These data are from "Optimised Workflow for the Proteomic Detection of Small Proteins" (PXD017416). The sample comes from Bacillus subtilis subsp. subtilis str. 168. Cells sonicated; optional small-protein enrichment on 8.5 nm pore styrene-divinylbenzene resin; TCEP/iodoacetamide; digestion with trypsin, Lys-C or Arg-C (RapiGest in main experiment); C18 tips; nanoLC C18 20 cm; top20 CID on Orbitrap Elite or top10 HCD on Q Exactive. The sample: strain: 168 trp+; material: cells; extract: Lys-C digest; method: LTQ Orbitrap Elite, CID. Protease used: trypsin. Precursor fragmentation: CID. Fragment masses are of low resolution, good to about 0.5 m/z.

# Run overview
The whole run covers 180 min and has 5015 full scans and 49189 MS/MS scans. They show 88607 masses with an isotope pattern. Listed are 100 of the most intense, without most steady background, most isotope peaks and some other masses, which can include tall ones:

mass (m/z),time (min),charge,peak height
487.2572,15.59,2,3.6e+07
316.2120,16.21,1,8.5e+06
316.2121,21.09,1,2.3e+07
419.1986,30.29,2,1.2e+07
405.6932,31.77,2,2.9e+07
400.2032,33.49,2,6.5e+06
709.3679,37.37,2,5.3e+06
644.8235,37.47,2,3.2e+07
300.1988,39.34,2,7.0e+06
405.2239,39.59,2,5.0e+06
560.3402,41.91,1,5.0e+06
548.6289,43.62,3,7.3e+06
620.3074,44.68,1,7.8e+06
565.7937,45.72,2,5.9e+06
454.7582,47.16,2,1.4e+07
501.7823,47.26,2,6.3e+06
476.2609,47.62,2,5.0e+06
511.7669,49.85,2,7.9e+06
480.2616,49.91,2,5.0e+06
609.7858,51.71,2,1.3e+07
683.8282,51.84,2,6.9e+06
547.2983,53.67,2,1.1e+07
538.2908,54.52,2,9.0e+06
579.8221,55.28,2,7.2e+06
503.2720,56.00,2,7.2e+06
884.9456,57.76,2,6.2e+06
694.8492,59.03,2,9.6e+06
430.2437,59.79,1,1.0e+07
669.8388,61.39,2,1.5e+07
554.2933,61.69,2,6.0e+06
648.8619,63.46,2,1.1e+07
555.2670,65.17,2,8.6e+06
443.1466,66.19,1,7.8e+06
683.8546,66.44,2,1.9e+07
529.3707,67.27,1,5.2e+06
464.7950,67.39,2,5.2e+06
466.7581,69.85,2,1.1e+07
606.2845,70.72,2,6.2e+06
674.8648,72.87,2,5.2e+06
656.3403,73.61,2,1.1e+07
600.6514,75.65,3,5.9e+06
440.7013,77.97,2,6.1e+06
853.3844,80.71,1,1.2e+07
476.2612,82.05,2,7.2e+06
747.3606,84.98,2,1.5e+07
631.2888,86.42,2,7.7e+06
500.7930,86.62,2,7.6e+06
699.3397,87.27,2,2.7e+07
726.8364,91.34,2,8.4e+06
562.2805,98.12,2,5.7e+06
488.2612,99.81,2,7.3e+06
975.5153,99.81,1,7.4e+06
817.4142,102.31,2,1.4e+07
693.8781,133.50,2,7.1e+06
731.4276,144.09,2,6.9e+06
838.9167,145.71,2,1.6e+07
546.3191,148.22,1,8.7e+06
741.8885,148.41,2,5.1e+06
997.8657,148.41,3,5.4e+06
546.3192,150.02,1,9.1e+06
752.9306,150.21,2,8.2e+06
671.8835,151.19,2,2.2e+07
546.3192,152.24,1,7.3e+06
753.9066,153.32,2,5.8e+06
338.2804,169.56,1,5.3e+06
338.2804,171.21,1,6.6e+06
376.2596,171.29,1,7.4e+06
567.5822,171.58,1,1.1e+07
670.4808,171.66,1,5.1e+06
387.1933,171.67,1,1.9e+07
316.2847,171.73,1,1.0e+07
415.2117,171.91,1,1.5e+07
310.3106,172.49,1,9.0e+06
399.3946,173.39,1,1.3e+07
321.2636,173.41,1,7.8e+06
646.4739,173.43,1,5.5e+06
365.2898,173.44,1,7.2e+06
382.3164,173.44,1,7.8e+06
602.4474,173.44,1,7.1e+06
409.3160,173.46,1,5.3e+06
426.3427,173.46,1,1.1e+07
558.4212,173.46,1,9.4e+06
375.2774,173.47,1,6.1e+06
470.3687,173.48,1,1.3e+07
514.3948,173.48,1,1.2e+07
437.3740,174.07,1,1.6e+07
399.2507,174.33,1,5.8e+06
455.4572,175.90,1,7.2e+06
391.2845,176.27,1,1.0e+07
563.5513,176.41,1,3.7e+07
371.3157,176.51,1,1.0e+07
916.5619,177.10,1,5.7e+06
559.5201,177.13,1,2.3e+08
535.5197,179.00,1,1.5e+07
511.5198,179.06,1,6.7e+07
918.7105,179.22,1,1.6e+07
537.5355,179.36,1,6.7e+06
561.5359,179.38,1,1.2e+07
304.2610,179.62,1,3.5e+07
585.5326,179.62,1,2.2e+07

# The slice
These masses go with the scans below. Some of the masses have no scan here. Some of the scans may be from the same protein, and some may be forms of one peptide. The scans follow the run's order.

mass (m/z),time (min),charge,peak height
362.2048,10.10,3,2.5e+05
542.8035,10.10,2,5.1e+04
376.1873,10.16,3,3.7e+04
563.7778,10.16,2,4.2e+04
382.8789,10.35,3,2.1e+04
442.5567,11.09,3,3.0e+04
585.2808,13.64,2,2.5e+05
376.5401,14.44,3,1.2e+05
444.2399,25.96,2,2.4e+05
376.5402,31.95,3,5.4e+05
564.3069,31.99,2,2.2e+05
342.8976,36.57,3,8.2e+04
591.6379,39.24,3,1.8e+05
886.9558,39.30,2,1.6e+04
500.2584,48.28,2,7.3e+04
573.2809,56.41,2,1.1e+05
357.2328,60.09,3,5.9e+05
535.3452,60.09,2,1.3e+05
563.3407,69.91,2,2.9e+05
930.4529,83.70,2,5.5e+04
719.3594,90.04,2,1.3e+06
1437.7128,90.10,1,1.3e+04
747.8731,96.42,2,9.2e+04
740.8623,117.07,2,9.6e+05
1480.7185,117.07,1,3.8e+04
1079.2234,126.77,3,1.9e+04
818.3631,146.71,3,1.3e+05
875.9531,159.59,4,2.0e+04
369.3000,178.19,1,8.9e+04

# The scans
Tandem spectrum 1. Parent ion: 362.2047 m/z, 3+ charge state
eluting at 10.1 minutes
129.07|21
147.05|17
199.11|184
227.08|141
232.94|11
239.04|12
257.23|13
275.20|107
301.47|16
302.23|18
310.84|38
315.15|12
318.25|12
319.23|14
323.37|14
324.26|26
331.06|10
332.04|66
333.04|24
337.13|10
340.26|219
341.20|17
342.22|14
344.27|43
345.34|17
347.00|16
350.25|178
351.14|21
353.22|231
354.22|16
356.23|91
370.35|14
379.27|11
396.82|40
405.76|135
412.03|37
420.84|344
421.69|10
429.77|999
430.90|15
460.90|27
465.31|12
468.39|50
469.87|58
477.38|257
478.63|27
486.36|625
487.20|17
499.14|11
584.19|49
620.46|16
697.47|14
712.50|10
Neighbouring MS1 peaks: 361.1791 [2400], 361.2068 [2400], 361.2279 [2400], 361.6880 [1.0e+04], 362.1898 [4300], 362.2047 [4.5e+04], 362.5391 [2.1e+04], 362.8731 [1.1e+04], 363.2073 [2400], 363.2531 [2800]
Peptide call: ILTHTEDKK
How sure: 99%
What each peak is: 275.20 y2, 310.84 y5(2+), 429.77 y7(2+), 486.36 y8(2+), 227.08 b2, 405.76 b7(2+), 469.87 b8(2+), 129.07 y1-H2O, 420.84 y7-H2O(2+), 477.38 y8-H2O(2+), 396.82 b7-H2O(2+), 460.90 b8-H2O(2+), 199.11 a2, 356.23 parent-H2O(3+)

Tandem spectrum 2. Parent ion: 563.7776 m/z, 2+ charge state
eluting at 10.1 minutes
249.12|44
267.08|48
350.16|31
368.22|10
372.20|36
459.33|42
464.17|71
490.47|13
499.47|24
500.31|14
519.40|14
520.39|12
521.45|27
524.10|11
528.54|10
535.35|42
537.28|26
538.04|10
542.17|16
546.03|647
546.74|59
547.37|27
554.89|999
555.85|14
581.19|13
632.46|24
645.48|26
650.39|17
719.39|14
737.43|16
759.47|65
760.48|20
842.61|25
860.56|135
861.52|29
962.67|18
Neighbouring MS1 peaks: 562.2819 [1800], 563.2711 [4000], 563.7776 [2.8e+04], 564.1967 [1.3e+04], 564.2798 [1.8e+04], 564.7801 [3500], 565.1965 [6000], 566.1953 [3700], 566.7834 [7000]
Peptide call: EHTNVSSPQK
How sure: 99%
What each peak is: 372.20 y3, 459.33 y4, 546.03 y5, 645.48 y6, 759.47 y7, 860.56 y8, 499.47 y9(2+), 267.08 b2, 842.61 y8-H2O, 249.12 b2-H2O, 350.16 b3-H2O, 464.17 b4-H2O, 554.89 parent-H2O(2+), 760.48 y7 M+1, 861.52 y8 M+1

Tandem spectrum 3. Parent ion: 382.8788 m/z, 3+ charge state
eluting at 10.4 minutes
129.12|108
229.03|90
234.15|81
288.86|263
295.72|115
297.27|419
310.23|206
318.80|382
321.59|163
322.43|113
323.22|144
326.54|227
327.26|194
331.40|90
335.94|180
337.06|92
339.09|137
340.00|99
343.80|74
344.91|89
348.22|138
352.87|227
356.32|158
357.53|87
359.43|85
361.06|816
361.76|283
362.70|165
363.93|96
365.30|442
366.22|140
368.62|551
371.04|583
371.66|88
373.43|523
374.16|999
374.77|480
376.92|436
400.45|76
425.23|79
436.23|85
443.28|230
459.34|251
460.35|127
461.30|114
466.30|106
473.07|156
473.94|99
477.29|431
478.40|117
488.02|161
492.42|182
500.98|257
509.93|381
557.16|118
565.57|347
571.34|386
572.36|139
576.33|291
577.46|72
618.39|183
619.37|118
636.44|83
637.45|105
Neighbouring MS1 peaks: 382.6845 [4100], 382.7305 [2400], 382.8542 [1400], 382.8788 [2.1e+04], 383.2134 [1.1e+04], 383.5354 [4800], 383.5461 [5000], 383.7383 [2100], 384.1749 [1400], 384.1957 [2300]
Peptide call: (+43.01)-GRVSKVENSK
How sure: 50%
What each peak is: 234.15 y2, 348.22 y3, 477.29 y4, 576.33 y5, 288.86 y5(2+), 352.87 y6(2+), 356.32 b3, 443.28 b4, 571.34 b5, 335.94 b6(2+), 400.45 b7(2+), 500.98 b9(2+), 425.23 b4-H2O, 129.12 b2(2+) or y1-H2O, 376.92 parent-H2O(3+), 478.40 y4 M+1, 572.36 b5 M+1, 577.46 y5 M+1

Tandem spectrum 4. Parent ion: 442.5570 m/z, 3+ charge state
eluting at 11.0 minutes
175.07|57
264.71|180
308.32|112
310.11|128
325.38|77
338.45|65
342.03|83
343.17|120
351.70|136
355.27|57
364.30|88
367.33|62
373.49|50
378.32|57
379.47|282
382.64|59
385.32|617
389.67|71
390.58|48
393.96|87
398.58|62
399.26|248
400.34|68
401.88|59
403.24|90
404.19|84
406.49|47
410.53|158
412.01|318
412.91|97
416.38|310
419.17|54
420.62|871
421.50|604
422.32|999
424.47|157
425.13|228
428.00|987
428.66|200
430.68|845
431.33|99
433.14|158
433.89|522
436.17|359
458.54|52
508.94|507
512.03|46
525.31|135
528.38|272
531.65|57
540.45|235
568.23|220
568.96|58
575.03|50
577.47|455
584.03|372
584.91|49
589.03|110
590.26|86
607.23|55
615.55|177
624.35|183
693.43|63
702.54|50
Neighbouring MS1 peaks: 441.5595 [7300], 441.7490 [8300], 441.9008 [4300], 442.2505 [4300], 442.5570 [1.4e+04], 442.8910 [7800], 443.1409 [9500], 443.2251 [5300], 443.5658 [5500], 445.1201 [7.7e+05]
Peptide call: (+43.01)-EHTNVSSPQKR
How sure: 80%
What each peak is: 175.07 y1, 431.33 y3, 528.38 y4, 264.71 y4(2+), 615.55 y5, 308.32 y5(2+), 702.54 y6, 351.70 y6(2+), 458.54 y8(2+), 508.94 y9(2+), 577.47 y10(2+), 385.32 y10(3+), 310.11 b2, 525.31 b4, 624.35 b5

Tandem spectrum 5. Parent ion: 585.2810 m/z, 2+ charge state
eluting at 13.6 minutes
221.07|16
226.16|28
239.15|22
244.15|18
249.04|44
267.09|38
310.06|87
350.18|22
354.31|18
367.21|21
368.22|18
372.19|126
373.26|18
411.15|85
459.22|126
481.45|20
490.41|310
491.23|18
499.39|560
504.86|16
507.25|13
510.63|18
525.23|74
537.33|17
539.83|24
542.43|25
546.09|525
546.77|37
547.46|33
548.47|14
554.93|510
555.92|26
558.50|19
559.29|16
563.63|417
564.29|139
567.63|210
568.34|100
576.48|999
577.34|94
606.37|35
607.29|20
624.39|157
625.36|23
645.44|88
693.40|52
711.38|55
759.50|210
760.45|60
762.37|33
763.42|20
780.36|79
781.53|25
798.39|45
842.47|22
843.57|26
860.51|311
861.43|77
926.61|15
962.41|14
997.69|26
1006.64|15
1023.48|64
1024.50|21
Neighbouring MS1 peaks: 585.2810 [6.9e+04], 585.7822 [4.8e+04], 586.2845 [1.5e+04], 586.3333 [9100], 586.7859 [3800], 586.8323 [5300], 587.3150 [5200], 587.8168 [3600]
Compared with scan 2, the neutral mass is about 43.01 Da heavier. Shared peaks include scan 2's y3, y4, y5, y6, y7, y8 and y9(2+). Shifted by that mass: that scan's b2 to 310.06.
Peptide call: (+43.01)-EHTNVSSPQK
How sure: 85%
What each peak is: 372.19 y3, 459.22 y4, 546.09 y5, 645.44 y6, 759.50 y7, 860.51 y8, 997.69 y9, 499.39 y9(2+), 310.06 b2, 411.15 b3, 525.23 b4, 624.39 b5, 711.38 b6, 798.39 b7, 1023.48 b9, 842.47 y8-H2O, 843.57 y8-NH3, 490.41 y9-H2O(2+), 606.37 b5-H2O, 693.40 b6-H2O, 780.36 b7-H2O, 576.48 parent-H2O(2+), 373.26 y3 M+1, 625.36 b5 M+1, 760.45 y7 M+1, 781.53 b7-H2O M+1, 861.43 y8 M+1, 1024.50 b9 M+1

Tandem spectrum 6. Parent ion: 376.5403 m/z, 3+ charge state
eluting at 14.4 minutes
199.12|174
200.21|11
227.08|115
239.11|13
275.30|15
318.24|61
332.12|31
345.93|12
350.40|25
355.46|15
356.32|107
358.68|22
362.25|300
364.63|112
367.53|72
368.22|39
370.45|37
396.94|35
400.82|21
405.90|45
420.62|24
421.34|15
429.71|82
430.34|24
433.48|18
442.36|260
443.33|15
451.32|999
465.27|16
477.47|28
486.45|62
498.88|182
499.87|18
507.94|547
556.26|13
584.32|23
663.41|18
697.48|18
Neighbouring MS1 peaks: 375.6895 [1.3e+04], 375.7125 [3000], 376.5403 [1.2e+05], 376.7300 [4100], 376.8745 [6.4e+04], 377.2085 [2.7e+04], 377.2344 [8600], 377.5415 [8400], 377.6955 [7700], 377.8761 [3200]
Against scan 1, the neutral mass is about 43.01 Da heavier. Recurring here: scan 1's b2 and b7(2+). Moved by the same mass, divided by the ion's charge: scan 1's y2 to 318.24, y5(2+) to 332.12, y7(2+) to 451.32, y8(2+) to 507.94.
Peptide call: ILTHTEDK(+43.01)K
How sure: 80%
Next best: ILTHTEDKK(+43.01), probability 10%
What each peak is (first sequence): 318.24 y2, 332.12 y5(2+), 400.82 y6(2+), 451.32 y7(2+), 507.94 y8(2+), 227.08 b2, 405.90 b7(2+), 442.36 y7-H2O(2+), 498.88 y8-H2O(2+), 199.12 a2

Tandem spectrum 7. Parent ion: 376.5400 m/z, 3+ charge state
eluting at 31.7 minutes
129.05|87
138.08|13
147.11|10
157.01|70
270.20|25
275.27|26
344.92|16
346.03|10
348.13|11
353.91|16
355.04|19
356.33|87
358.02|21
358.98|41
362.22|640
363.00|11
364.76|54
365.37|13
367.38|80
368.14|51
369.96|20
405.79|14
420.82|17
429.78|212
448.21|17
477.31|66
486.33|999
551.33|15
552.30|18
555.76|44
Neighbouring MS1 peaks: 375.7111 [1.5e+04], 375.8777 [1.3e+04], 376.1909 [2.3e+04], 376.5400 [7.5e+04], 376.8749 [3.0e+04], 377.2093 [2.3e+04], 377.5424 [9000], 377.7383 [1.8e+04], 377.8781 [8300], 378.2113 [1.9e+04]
Relative to scan 1, the neutral mass is about 43.01 Da heavier. Recurring here: scan 1's y2, y7(2+) and y8(2+). Shifted by that mass: scan 1's b2 to 270.20.
Peptide call: (+43.01)-ILTHTEDKK
How sure: 85%
What each peak is: 275.27 y2, 429.78 y7(2+), 486.33 y8(2+), 157.01 b1, 270.20 b2, 477.31 y8-H2O(2+), 129.05 a1 or y1-H2O

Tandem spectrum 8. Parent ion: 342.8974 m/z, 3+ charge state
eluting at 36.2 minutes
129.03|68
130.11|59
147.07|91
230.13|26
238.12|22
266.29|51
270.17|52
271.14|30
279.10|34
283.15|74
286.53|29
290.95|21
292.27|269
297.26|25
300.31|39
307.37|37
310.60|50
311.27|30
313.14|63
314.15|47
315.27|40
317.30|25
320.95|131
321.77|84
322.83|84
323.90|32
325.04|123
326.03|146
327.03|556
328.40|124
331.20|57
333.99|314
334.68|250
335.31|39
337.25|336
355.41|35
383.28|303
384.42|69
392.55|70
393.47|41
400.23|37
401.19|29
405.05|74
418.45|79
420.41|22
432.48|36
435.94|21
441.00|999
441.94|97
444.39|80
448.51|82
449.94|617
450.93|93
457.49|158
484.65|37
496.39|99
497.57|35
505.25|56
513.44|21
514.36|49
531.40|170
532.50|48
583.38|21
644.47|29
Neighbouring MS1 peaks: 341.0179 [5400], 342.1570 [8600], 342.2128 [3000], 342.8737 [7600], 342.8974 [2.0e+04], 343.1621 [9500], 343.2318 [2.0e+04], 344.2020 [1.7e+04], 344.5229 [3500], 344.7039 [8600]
Peptide call: RILLLRDK
How sure: 99%
What each peak is: 147.07 y1, 531.40 y4, 644.47 y5, 322.83 y5(2+), 270.17 b2, 496.39 b4, 441.00 b7(2+), 383.28 b3 or b6(2+), 337.25 parent-H2O(3+), 497.57 b4 M+1, 532.50 y4 M+1

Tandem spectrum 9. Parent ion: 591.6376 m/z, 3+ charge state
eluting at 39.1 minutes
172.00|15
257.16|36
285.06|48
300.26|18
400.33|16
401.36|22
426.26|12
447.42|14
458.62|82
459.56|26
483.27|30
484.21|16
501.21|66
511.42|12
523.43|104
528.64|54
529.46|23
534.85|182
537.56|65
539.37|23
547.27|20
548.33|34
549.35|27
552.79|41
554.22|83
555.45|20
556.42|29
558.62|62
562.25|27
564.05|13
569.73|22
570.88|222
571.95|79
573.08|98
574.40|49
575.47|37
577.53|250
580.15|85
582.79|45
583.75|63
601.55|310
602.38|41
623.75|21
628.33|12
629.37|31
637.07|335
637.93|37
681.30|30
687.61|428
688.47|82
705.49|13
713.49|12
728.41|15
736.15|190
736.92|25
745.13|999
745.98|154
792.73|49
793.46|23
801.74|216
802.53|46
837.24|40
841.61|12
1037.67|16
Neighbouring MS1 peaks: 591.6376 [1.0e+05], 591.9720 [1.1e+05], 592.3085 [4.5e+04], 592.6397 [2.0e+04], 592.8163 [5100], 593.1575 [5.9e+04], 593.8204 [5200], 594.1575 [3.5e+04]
Peptide call: (+43.01)-GALDTAGVENRAQGRSK
How sure: 90%
What each peak is: 523.43 y9(2+), 573.08 y10(2+), 601.55 y11(2+), 637.07 y12(2+), 687.61 y13(2+), 745.13 y14(2+), 801.74 y15(2+), 534.85 y15(3+), 285.06 b3, 501.21 b5, 554.22 b6-H2O, 257.16 a3, 458.62 y8(2+) or y13(3+), 736.15 y14-H2O(2+) or y14-NH3(2+)

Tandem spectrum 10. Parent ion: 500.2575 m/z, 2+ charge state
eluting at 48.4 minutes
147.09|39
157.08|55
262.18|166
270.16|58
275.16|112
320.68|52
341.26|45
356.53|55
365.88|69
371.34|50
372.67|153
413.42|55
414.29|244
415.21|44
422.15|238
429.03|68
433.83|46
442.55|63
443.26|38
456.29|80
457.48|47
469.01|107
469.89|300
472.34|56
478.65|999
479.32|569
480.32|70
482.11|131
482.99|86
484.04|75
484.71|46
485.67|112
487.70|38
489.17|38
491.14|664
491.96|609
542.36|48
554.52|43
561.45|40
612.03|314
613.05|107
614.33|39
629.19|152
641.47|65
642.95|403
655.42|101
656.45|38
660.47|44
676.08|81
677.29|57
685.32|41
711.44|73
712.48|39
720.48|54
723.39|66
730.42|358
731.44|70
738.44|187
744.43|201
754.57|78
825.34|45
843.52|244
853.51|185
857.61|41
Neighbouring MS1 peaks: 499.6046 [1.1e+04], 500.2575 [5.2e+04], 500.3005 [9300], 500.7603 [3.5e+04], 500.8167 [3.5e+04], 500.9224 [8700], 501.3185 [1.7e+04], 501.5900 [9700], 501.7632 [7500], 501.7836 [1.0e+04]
Against scan 7, this peptide measures about 128.10 Da lighter. The peaks in common include scan 7's b1 and b2. Moved by the same mass, divided by the ion's charge: that scan's y2 to 147.09 (y1 here), y8(2+) to 422.15 (y7(2+) here).
Peptide call: (+43.01)-ILTHTEDK
How sure: 80%
What each peak is: 147.09 y1, 262.18 y2, 730.42 y6, 843.52 y7, 422.15 y7(2+), 157.08 b1, 270.16 b2, 371.34 b3, 738.44 b6, 853.51 b7, 720.48 b6-H2O, 491.14 parent-H2O(2+), 731.44 y6 M+1

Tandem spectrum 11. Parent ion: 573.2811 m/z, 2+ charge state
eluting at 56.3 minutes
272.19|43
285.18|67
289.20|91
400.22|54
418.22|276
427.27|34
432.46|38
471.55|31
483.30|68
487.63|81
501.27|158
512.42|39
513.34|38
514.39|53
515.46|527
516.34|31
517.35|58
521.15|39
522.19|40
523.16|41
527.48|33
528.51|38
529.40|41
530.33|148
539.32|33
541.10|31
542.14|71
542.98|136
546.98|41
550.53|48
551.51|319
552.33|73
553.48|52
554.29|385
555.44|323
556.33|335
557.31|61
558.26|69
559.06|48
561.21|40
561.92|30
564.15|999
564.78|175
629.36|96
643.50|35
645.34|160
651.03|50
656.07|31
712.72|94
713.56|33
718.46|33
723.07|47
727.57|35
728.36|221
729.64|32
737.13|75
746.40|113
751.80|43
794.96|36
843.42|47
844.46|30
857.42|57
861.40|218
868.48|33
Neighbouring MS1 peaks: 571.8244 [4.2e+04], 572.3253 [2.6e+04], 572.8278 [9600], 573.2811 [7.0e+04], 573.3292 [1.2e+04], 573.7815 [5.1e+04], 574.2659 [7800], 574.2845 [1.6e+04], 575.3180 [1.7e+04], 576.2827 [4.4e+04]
Against scan 9, the neutral mass is about 627.34 Da lighter. Shared peaks include scan 9's b3 and b5. Shifted by that mass, divided by the ion's charge: scan 9's y15(2+) to 487.63 (y9(2+) here).
Peptide call: (+43.01)-GALDTAGVENR
How sure: 90%
What each peak is: 289.20 y2, 418.22 y3, 517.35 y4, 645.34 y6, 746.40 y7, 861.40 y8, 487.63 y9(2+), 285.18 b3, 501.27 b5, 629.36 b7, 728.36 b8, 857.42 b9, 272.19 y2-NH3, 843.42 y8-H2O, 483.30 b5-H2O, 554.29 b6-H2O, 564.15 parent-H2O(2+)

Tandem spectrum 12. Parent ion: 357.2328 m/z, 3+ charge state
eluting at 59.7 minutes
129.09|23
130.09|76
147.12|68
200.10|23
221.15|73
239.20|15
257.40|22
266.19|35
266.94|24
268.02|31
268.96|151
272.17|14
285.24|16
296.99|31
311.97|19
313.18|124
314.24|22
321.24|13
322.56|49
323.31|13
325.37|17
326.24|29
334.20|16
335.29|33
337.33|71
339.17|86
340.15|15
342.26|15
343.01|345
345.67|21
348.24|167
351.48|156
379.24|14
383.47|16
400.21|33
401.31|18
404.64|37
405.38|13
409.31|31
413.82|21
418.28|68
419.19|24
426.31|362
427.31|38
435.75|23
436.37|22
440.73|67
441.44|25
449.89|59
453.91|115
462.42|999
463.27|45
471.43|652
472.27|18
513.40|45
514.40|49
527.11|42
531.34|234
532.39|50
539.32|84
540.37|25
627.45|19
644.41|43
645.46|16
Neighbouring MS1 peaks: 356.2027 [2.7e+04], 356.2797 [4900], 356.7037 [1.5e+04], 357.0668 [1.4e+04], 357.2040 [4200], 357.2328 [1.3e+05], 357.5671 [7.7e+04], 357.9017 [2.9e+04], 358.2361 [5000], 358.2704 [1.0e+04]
Relative to scan 8, the neutral mass is about 43.01 Da heavier. Recurring here: that scan's y1, y4 and y5. Moved by the same mass, divided by the ion's charge: scan 8's b2 to 313.18, b4 to 539.32, b7(2+) to 462.42.
Peptide call: (+43.01)-RILLLRDK
How sure: 85%
What each peak is: 147.12 y1, 418.28 y3, 531.34 y4, 266.19 y4(2+), 644.41 y5, 435.75 y7(2+), 200.10 b1, 313.18 b2, 426.31 b3, 539.32 b4, 462.42 b7(2+), 129.09 y1-H2O, 130.09 y1-NH3, 400.21 y3-H2O, 351.48 parent-H2O(3+), 419.19 y3 M+1, 427.31 b3 M+1, 532.39 y4 M+1, 540.37 b4 M+1, 645.46 y5 M+1

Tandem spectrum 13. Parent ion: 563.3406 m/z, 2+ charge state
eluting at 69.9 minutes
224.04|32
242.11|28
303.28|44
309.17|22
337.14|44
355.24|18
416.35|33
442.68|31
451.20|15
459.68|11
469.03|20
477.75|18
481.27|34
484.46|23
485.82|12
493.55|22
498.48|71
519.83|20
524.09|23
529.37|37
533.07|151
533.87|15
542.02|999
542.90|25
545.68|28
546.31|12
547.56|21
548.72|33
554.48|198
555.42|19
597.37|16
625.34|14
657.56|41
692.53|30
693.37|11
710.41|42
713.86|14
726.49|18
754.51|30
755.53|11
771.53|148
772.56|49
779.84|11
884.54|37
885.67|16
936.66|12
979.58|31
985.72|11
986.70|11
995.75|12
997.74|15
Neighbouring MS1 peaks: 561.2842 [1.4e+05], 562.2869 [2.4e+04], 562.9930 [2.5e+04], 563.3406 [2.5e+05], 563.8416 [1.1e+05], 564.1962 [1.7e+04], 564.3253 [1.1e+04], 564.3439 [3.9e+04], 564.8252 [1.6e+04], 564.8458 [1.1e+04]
Peptide call: (+43.01)-PTINQLIRK
How sure: 80%
What each peak is: 303.28 y2, 416.35 y3, 529.37 y4, 657.56 y5, 771.53 y6, 884.54 y7, 493.55 y8(2+), 242.11 b2, 597.37 b5, 710.41 b6, 979.58 b8, 754.51 y6-NH3, 224.04 b2-H2O, 337.14 b3-H2O, 692.53 b6-H2O, 554.48 parent-H2O(2+), 755.53 y6-NH3 M+1, 772.56 y6 M+1, 885.67 y7 M+1

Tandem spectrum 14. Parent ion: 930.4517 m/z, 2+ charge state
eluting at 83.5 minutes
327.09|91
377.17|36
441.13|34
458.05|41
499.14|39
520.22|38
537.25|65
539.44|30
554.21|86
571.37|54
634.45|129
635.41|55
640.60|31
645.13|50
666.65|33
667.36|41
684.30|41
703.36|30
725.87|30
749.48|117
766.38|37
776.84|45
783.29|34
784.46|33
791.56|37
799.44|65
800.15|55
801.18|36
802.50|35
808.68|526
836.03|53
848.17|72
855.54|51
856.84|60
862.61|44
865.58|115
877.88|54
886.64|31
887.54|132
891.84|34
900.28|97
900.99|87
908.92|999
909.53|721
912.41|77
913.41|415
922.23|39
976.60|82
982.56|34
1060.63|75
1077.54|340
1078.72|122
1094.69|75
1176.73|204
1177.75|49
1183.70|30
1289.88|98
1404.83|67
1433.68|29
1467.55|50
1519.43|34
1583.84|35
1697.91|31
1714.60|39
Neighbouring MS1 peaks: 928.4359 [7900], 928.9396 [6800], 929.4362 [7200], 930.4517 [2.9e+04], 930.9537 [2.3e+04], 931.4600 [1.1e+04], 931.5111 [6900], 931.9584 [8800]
Peptide call: (+43.01)-SNPNDLVTNIDKETEK
How sure: 75%
What each peak is: 377.17 y3, 634.45 y5, 749.48 y6, 862.61 y7, 976.60 y8, 1077.54 y9, 539.44 y9(2+), 1176.73 y10, 1289.88 y11, 1404.83 y12, 808.68 y14(2+), 865.58 y15(2+), 571.37 b5, 684.30 b6, 1060.63 y9-NH3, 554.21 b5-NH3, 667.36 b6-NH3, 766.38 b7-NH3, 1094.69 b10-NH3, 635.41 y5 M+1, 1078.72 y9 M+1, 1177.75 y10 M+1

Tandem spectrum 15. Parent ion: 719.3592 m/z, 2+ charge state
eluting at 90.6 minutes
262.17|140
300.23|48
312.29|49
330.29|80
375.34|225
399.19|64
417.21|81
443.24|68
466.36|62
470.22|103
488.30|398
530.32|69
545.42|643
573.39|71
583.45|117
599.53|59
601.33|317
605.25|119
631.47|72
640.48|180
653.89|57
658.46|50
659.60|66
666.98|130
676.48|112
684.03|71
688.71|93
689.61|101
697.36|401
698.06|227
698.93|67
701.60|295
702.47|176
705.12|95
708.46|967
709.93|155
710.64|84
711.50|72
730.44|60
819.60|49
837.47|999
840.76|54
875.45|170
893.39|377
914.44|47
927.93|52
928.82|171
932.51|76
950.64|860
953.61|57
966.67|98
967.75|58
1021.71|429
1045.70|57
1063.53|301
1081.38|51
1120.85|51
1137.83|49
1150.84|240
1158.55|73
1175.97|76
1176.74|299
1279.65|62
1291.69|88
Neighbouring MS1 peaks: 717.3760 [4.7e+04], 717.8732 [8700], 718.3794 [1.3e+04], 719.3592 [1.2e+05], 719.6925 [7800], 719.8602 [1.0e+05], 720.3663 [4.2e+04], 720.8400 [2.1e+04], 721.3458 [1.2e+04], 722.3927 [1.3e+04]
Peptide call: SAEEALEYGLIDK
How sure: 99%
What each peak is: 262.17 y2, 375.34 y3, 545.42 y5, 708.46 y6, 837.47 y7, 950.64 y8, 1021.71 y9, 1150.84 y10, 1279.65 y11, 640.48 y11(2+), 417.21 b4, 601.33 b6, 730.44 b7, 893.39 b8, 1063.53 b10, 1176.74 b11, 1291.69 b12, 819.60 y7-H2O, 666.98 y12-H2O(2+), 399.19 b4-H2O, 470.22 b5-H2O, 583.45 b6-H2O, 875.45 b8-H2O, 1045.70 b10-H2O, 1158.55 b11-H2O, 573.39 a6, 488.30 b5 or y4, 710.64 parent-H2O(2+)

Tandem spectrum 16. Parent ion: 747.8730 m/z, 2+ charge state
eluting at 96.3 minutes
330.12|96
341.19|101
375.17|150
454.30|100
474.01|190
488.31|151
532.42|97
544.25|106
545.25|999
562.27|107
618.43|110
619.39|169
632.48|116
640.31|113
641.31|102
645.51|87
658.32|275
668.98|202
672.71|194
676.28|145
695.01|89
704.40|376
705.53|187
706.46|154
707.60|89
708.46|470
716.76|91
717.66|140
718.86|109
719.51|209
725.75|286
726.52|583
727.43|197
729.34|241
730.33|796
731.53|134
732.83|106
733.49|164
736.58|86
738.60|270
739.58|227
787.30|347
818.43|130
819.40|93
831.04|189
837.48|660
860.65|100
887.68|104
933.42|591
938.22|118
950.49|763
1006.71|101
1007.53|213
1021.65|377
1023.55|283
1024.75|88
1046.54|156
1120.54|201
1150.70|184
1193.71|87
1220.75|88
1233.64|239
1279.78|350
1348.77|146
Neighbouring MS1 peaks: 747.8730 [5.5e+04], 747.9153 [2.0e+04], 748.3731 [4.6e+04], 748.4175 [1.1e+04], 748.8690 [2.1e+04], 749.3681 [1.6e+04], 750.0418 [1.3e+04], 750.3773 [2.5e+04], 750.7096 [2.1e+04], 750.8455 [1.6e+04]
Relative to scan 15, this peptide measures about 57.03 Da heavier. Shared peaks include scan 15's y3, y6, y7, y8, y9, y10 and y11. Moved by the same mass: that scan's b6 to 658.32, b7 to 787.30, b10 to 1120.54, b11 to 1233.64, b12 to 1348.77.
Peptide call: (+57.02)-SAEEALEYGLIDK
How sure: 60%
What each peak is: 375.17 y3, 488.31 y4, 708.46 y6, 837.48 y7, 950.49 y8, 1021.65 y9, 1150.70 y10, 1279.78 y11, 658.32 b6, 787.30 b7, 1007.53 b9, 1120.54 b10, 1233.64 b11, 1348.77 b12, 545.25 b5 or y5, 640.31 b6-H2O or y11(2+)

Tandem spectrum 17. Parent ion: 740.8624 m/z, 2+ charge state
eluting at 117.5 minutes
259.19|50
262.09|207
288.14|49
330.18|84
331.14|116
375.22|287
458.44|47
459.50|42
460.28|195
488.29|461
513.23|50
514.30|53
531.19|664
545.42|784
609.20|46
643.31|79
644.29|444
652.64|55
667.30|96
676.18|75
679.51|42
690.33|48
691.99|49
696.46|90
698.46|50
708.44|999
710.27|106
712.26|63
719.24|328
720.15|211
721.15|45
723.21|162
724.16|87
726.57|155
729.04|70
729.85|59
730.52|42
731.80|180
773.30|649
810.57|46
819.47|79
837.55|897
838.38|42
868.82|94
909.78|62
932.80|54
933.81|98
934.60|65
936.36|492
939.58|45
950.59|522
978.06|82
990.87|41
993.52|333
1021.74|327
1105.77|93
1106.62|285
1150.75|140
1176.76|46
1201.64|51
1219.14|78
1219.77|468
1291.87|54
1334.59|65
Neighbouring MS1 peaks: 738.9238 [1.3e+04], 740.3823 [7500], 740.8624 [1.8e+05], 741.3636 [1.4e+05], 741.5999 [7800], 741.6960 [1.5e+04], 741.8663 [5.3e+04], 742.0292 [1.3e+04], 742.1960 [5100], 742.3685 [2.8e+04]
Compared with scan 15, this peptide measures about 43.01 Da heavier. Recurring here: scan 15's y2, y3, y5, y6, y7, y8, y9 and y10. Shifted by that mass: scan 15's b4 to 460.28, b6 to 644.29, b7 to 773.30, b8 to 936.36, b10 to 1106.62.
Peptide call: (+43.01)-SAEEALEYGLIDK
How sure: 90%
What each peak is: 262.09 y2, 375.22 y3, 488.29 y4, 545.42 y5, 708.44 y6, 837.55 y7, 950.59 y8, 1021.74 y9, 1150.75 y10, 676.18 y12(2+), 331.14 b3, 460.28 b4, 531.19 b5, 644.29 b6, 773.30 b7, 936.36 b8, 993.52 b9, 1106.62 b10, 1219.77 b11, 1334.59 b12, 690.33 y6-H2O, 819.47 y7-H2O, 513.23 b5-H2O, 1201.64 b11-H2O, 731.80 parent-H2O(2+), 838.38 y7 M+1

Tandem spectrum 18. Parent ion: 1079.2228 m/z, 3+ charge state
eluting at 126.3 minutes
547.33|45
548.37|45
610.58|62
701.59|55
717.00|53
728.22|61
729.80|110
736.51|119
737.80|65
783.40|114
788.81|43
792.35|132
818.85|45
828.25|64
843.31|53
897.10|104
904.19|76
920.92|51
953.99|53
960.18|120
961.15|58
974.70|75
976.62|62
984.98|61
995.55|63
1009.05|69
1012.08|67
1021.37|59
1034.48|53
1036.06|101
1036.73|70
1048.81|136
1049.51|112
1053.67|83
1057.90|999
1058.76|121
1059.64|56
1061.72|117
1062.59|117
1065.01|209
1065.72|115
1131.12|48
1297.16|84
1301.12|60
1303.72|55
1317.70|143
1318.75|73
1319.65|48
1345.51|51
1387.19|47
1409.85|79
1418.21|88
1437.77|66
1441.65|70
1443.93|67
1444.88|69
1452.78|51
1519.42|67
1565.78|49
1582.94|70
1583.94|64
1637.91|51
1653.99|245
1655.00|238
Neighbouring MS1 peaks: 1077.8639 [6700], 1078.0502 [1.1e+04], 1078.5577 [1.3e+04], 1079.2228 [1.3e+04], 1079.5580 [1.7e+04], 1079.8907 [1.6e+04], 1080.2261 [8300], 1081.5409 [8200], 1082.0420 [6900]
Peptide call: (+43.01)-RYALPNSEVMIHQPLGGAQGQATEIEIAAK
How sure: 35%
What each peak is: 1443.93 y15, 1653.99 y17, 960.18 y19(2+), 1345.51 y26(2+), 547.33 b4, 974.70 b8, 1317.70 b11, 1582.94 b13, 897.10 b15(2+), 953.99 b17(2+), 1053.67 b19(2+), 1565.78 b13-NH3, 792.35 b13(2+) or y23-NH3(3+), 1318.75 b11 M+1, 1444.88 y15 M+1, 1583.94 b13 M+1, 1655.00 y17 M+1

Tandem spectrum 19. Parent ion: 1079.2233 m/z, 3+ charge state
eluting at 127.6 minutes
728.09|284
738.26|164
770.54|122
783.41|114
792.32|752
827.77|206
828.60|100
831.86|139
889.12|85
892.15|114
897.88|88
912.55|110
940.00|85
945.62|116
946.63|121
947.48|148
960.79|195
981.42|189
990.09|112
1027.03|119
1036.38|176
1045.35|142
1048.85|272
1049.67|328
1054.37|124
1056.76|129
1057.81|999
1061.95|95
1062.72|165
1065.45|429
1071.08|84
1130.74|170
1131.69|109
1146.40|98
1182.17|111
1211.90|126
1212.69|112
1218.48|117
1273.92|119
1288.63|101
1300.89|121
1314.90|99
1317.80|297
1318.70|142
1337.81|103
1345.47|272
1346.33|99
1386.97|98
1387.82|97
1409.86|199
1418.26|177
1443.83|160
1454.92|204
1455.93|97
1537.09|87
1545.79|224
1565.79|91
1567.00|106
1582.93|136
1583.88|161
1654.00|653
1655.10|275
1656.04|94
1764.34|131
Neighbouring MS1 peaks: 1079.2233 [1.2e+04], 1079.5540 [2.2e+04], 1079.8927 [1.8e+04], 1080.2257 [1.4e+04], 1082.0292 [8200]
Peptide call: (+43.01)-RYALPNSEVMIHQPLGGAQGQATEIEIAAK
How sure: 25%
What each peak is: 945.62 y9, 1130.74 y11, 1386.97 y14, 1443.83 y15, 1654.00 y17, 827.77 y17(2+), 1345.47 y26(2+), 1317.80 b11, 1454.92 b12, 728.09 b12(2+), 1582.93 b13, 792.32 b13(2+), 1146.40 b21(2+), 946.63 a8, 1318.70 b11 M+1, 1387.82 y14 M+1, 1455.93 b12 M+1, 1583.88 b13 M+1, 1655.10 y17 M+1

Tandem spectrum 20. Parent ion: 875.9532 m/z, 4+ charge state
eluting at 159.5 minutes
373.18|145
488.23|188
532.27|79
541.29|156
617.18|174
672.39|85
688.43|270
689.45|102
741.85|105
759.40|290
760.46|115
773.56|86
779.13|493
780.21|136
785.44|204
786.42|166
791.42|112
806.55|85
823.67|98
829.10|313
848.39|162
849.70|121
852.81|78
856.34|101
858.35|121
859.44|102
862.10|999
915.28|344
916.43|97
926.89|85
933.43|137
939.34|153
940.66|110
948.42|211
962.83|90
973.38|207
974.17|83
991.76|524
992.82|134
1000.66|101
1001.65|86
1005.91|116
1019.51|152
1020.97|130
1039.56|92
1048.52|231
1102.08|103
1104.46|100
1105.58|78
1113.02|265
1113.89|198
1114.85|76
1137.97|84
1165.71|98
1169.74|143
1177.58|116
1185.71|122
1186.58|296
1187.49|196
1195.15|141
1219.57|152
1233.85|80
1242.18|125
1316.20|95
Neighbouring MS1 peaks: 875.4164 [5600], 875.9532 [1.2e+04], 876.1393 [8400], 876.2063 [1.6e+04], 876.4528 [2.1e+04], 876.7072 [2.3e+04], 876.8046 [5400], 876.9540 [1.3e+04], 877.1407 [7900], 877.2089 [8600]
Peptide call: (+43.01)-DRIIMLGSAIDDNVANSIVSQLLFLAAEDPEK
How sure: 80%
What each peak is: 373.18 y3, 488.23 y4, 617.18 y5, 688.43 y6, 759.40 y7, 1019.51 y9, 973.38 y18(2+), 541.29 b4, 672.39 b5, 785.44 b6, 1000.66 b9, 779.13 b14(2+), 915.28 b17(2+), 1020.97 b19(2+), 689.45 y6 M+1, 760.46 y7 M+1

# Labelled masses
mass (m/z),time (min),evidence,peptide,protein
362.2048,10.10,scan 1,ILTHTEDKK,clpP
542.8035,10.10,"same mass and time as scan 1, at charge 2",ILTHTEDKK,clpP
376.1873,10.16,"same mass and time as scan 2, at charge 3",EHTNVSSPQK,rpsL
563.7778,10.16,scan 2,EHTNVSSPQK,rpsL
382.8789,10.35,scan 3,(+43.01)-GRVSKVENSK (uncertain),"rpsL, if the peptide is right"
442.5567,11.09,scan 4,(+43.01)-EHTNVSSPQKR (uncertain),"rpsL, if the peptide is right"
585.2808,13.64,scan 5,(+43.01)-EHTNVSSPQK,rpsL
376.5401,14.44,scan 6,ILTHTEDK(+43.01)K (site uncertain),clpP
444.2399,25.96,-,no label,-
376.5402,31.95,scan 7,(+43.01)-ILTHTEDKK,clpP
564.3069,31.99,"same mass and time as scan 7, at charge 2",(+43.01)-ILTHTEDKK,clpP
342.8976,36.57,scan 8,RILLLRDK,clpP
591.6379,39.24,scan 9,(+43.01)-GALDTAGVENRAQGRSK,rpsL
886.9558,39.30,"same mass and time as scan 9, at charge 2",(+43.01)-GALDTAGVENRAQGRSK,rpsL
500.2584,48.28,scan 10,(+43.01)-ILTHTEDK (uncertain),"clpP, if the peptide is right"
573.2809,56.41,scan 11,(+43.01)-GALDTAGVENR,rpsL
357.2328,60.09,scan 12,(+43.01)-RILLLRDK,clpP
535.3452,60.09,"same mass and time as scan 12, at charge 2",(+43.01)-RILLLRDK,clpP
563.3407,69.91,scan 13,(+43.01)-PTINQLIRK (uncertain),"rpsL, if the peptide is right"
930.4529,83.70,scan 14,(+43.01)-SNPNDLVTNIDKETEK (uncertain),"suhB, if the peptide is right"
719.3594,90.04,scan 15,SAEEALEYGLIDK,clpP
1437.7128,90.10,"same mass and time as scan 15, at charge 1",SAEEALEYGLIDK,clpP
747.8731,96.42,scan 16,(+57.02)-SAEEALEYGLIDK (uncertain),"clpP, if the peptide is right"
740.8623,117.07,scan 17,(+43.01)-SAEEALEYGLIDK,clpP
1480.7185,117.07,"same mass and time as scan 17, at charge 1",(+43.01)-SAEEALEYGLIDK,clpP
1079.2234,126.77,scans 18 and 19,(+43.01)-RYALPNSEVMIHQPLGGAQGQATEIEIAAK (only a guess),"clpP, if the peptide is right"
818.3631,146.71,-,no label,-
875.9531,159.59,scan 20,(+43.01)-DRIIMLGSAIDDNVANSIVSQLLFLAAEDPEK (uncertain),"clpP, if the peptide is right"
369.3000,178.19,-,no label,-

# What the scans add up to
- Scans 1, 6, 7, 8, 12, 15 and 17: 3 peptides of ATP-dependent Clp protease proteolytic subunit (clpP, P80244). These scans cover residues 142-149 and 176-197 of its 197 residues. Scans 10, 16, 18, 19 and 20 may belong here too.
- Scans 2, 5, 9 and 11: 3 peptides of Small ribosomal subunit protein uS12 (rpsL, P21472). These scans cover residues 34-43 and 113-129 of its 138 residues. Scans 3, 4 and 13 may belong here too.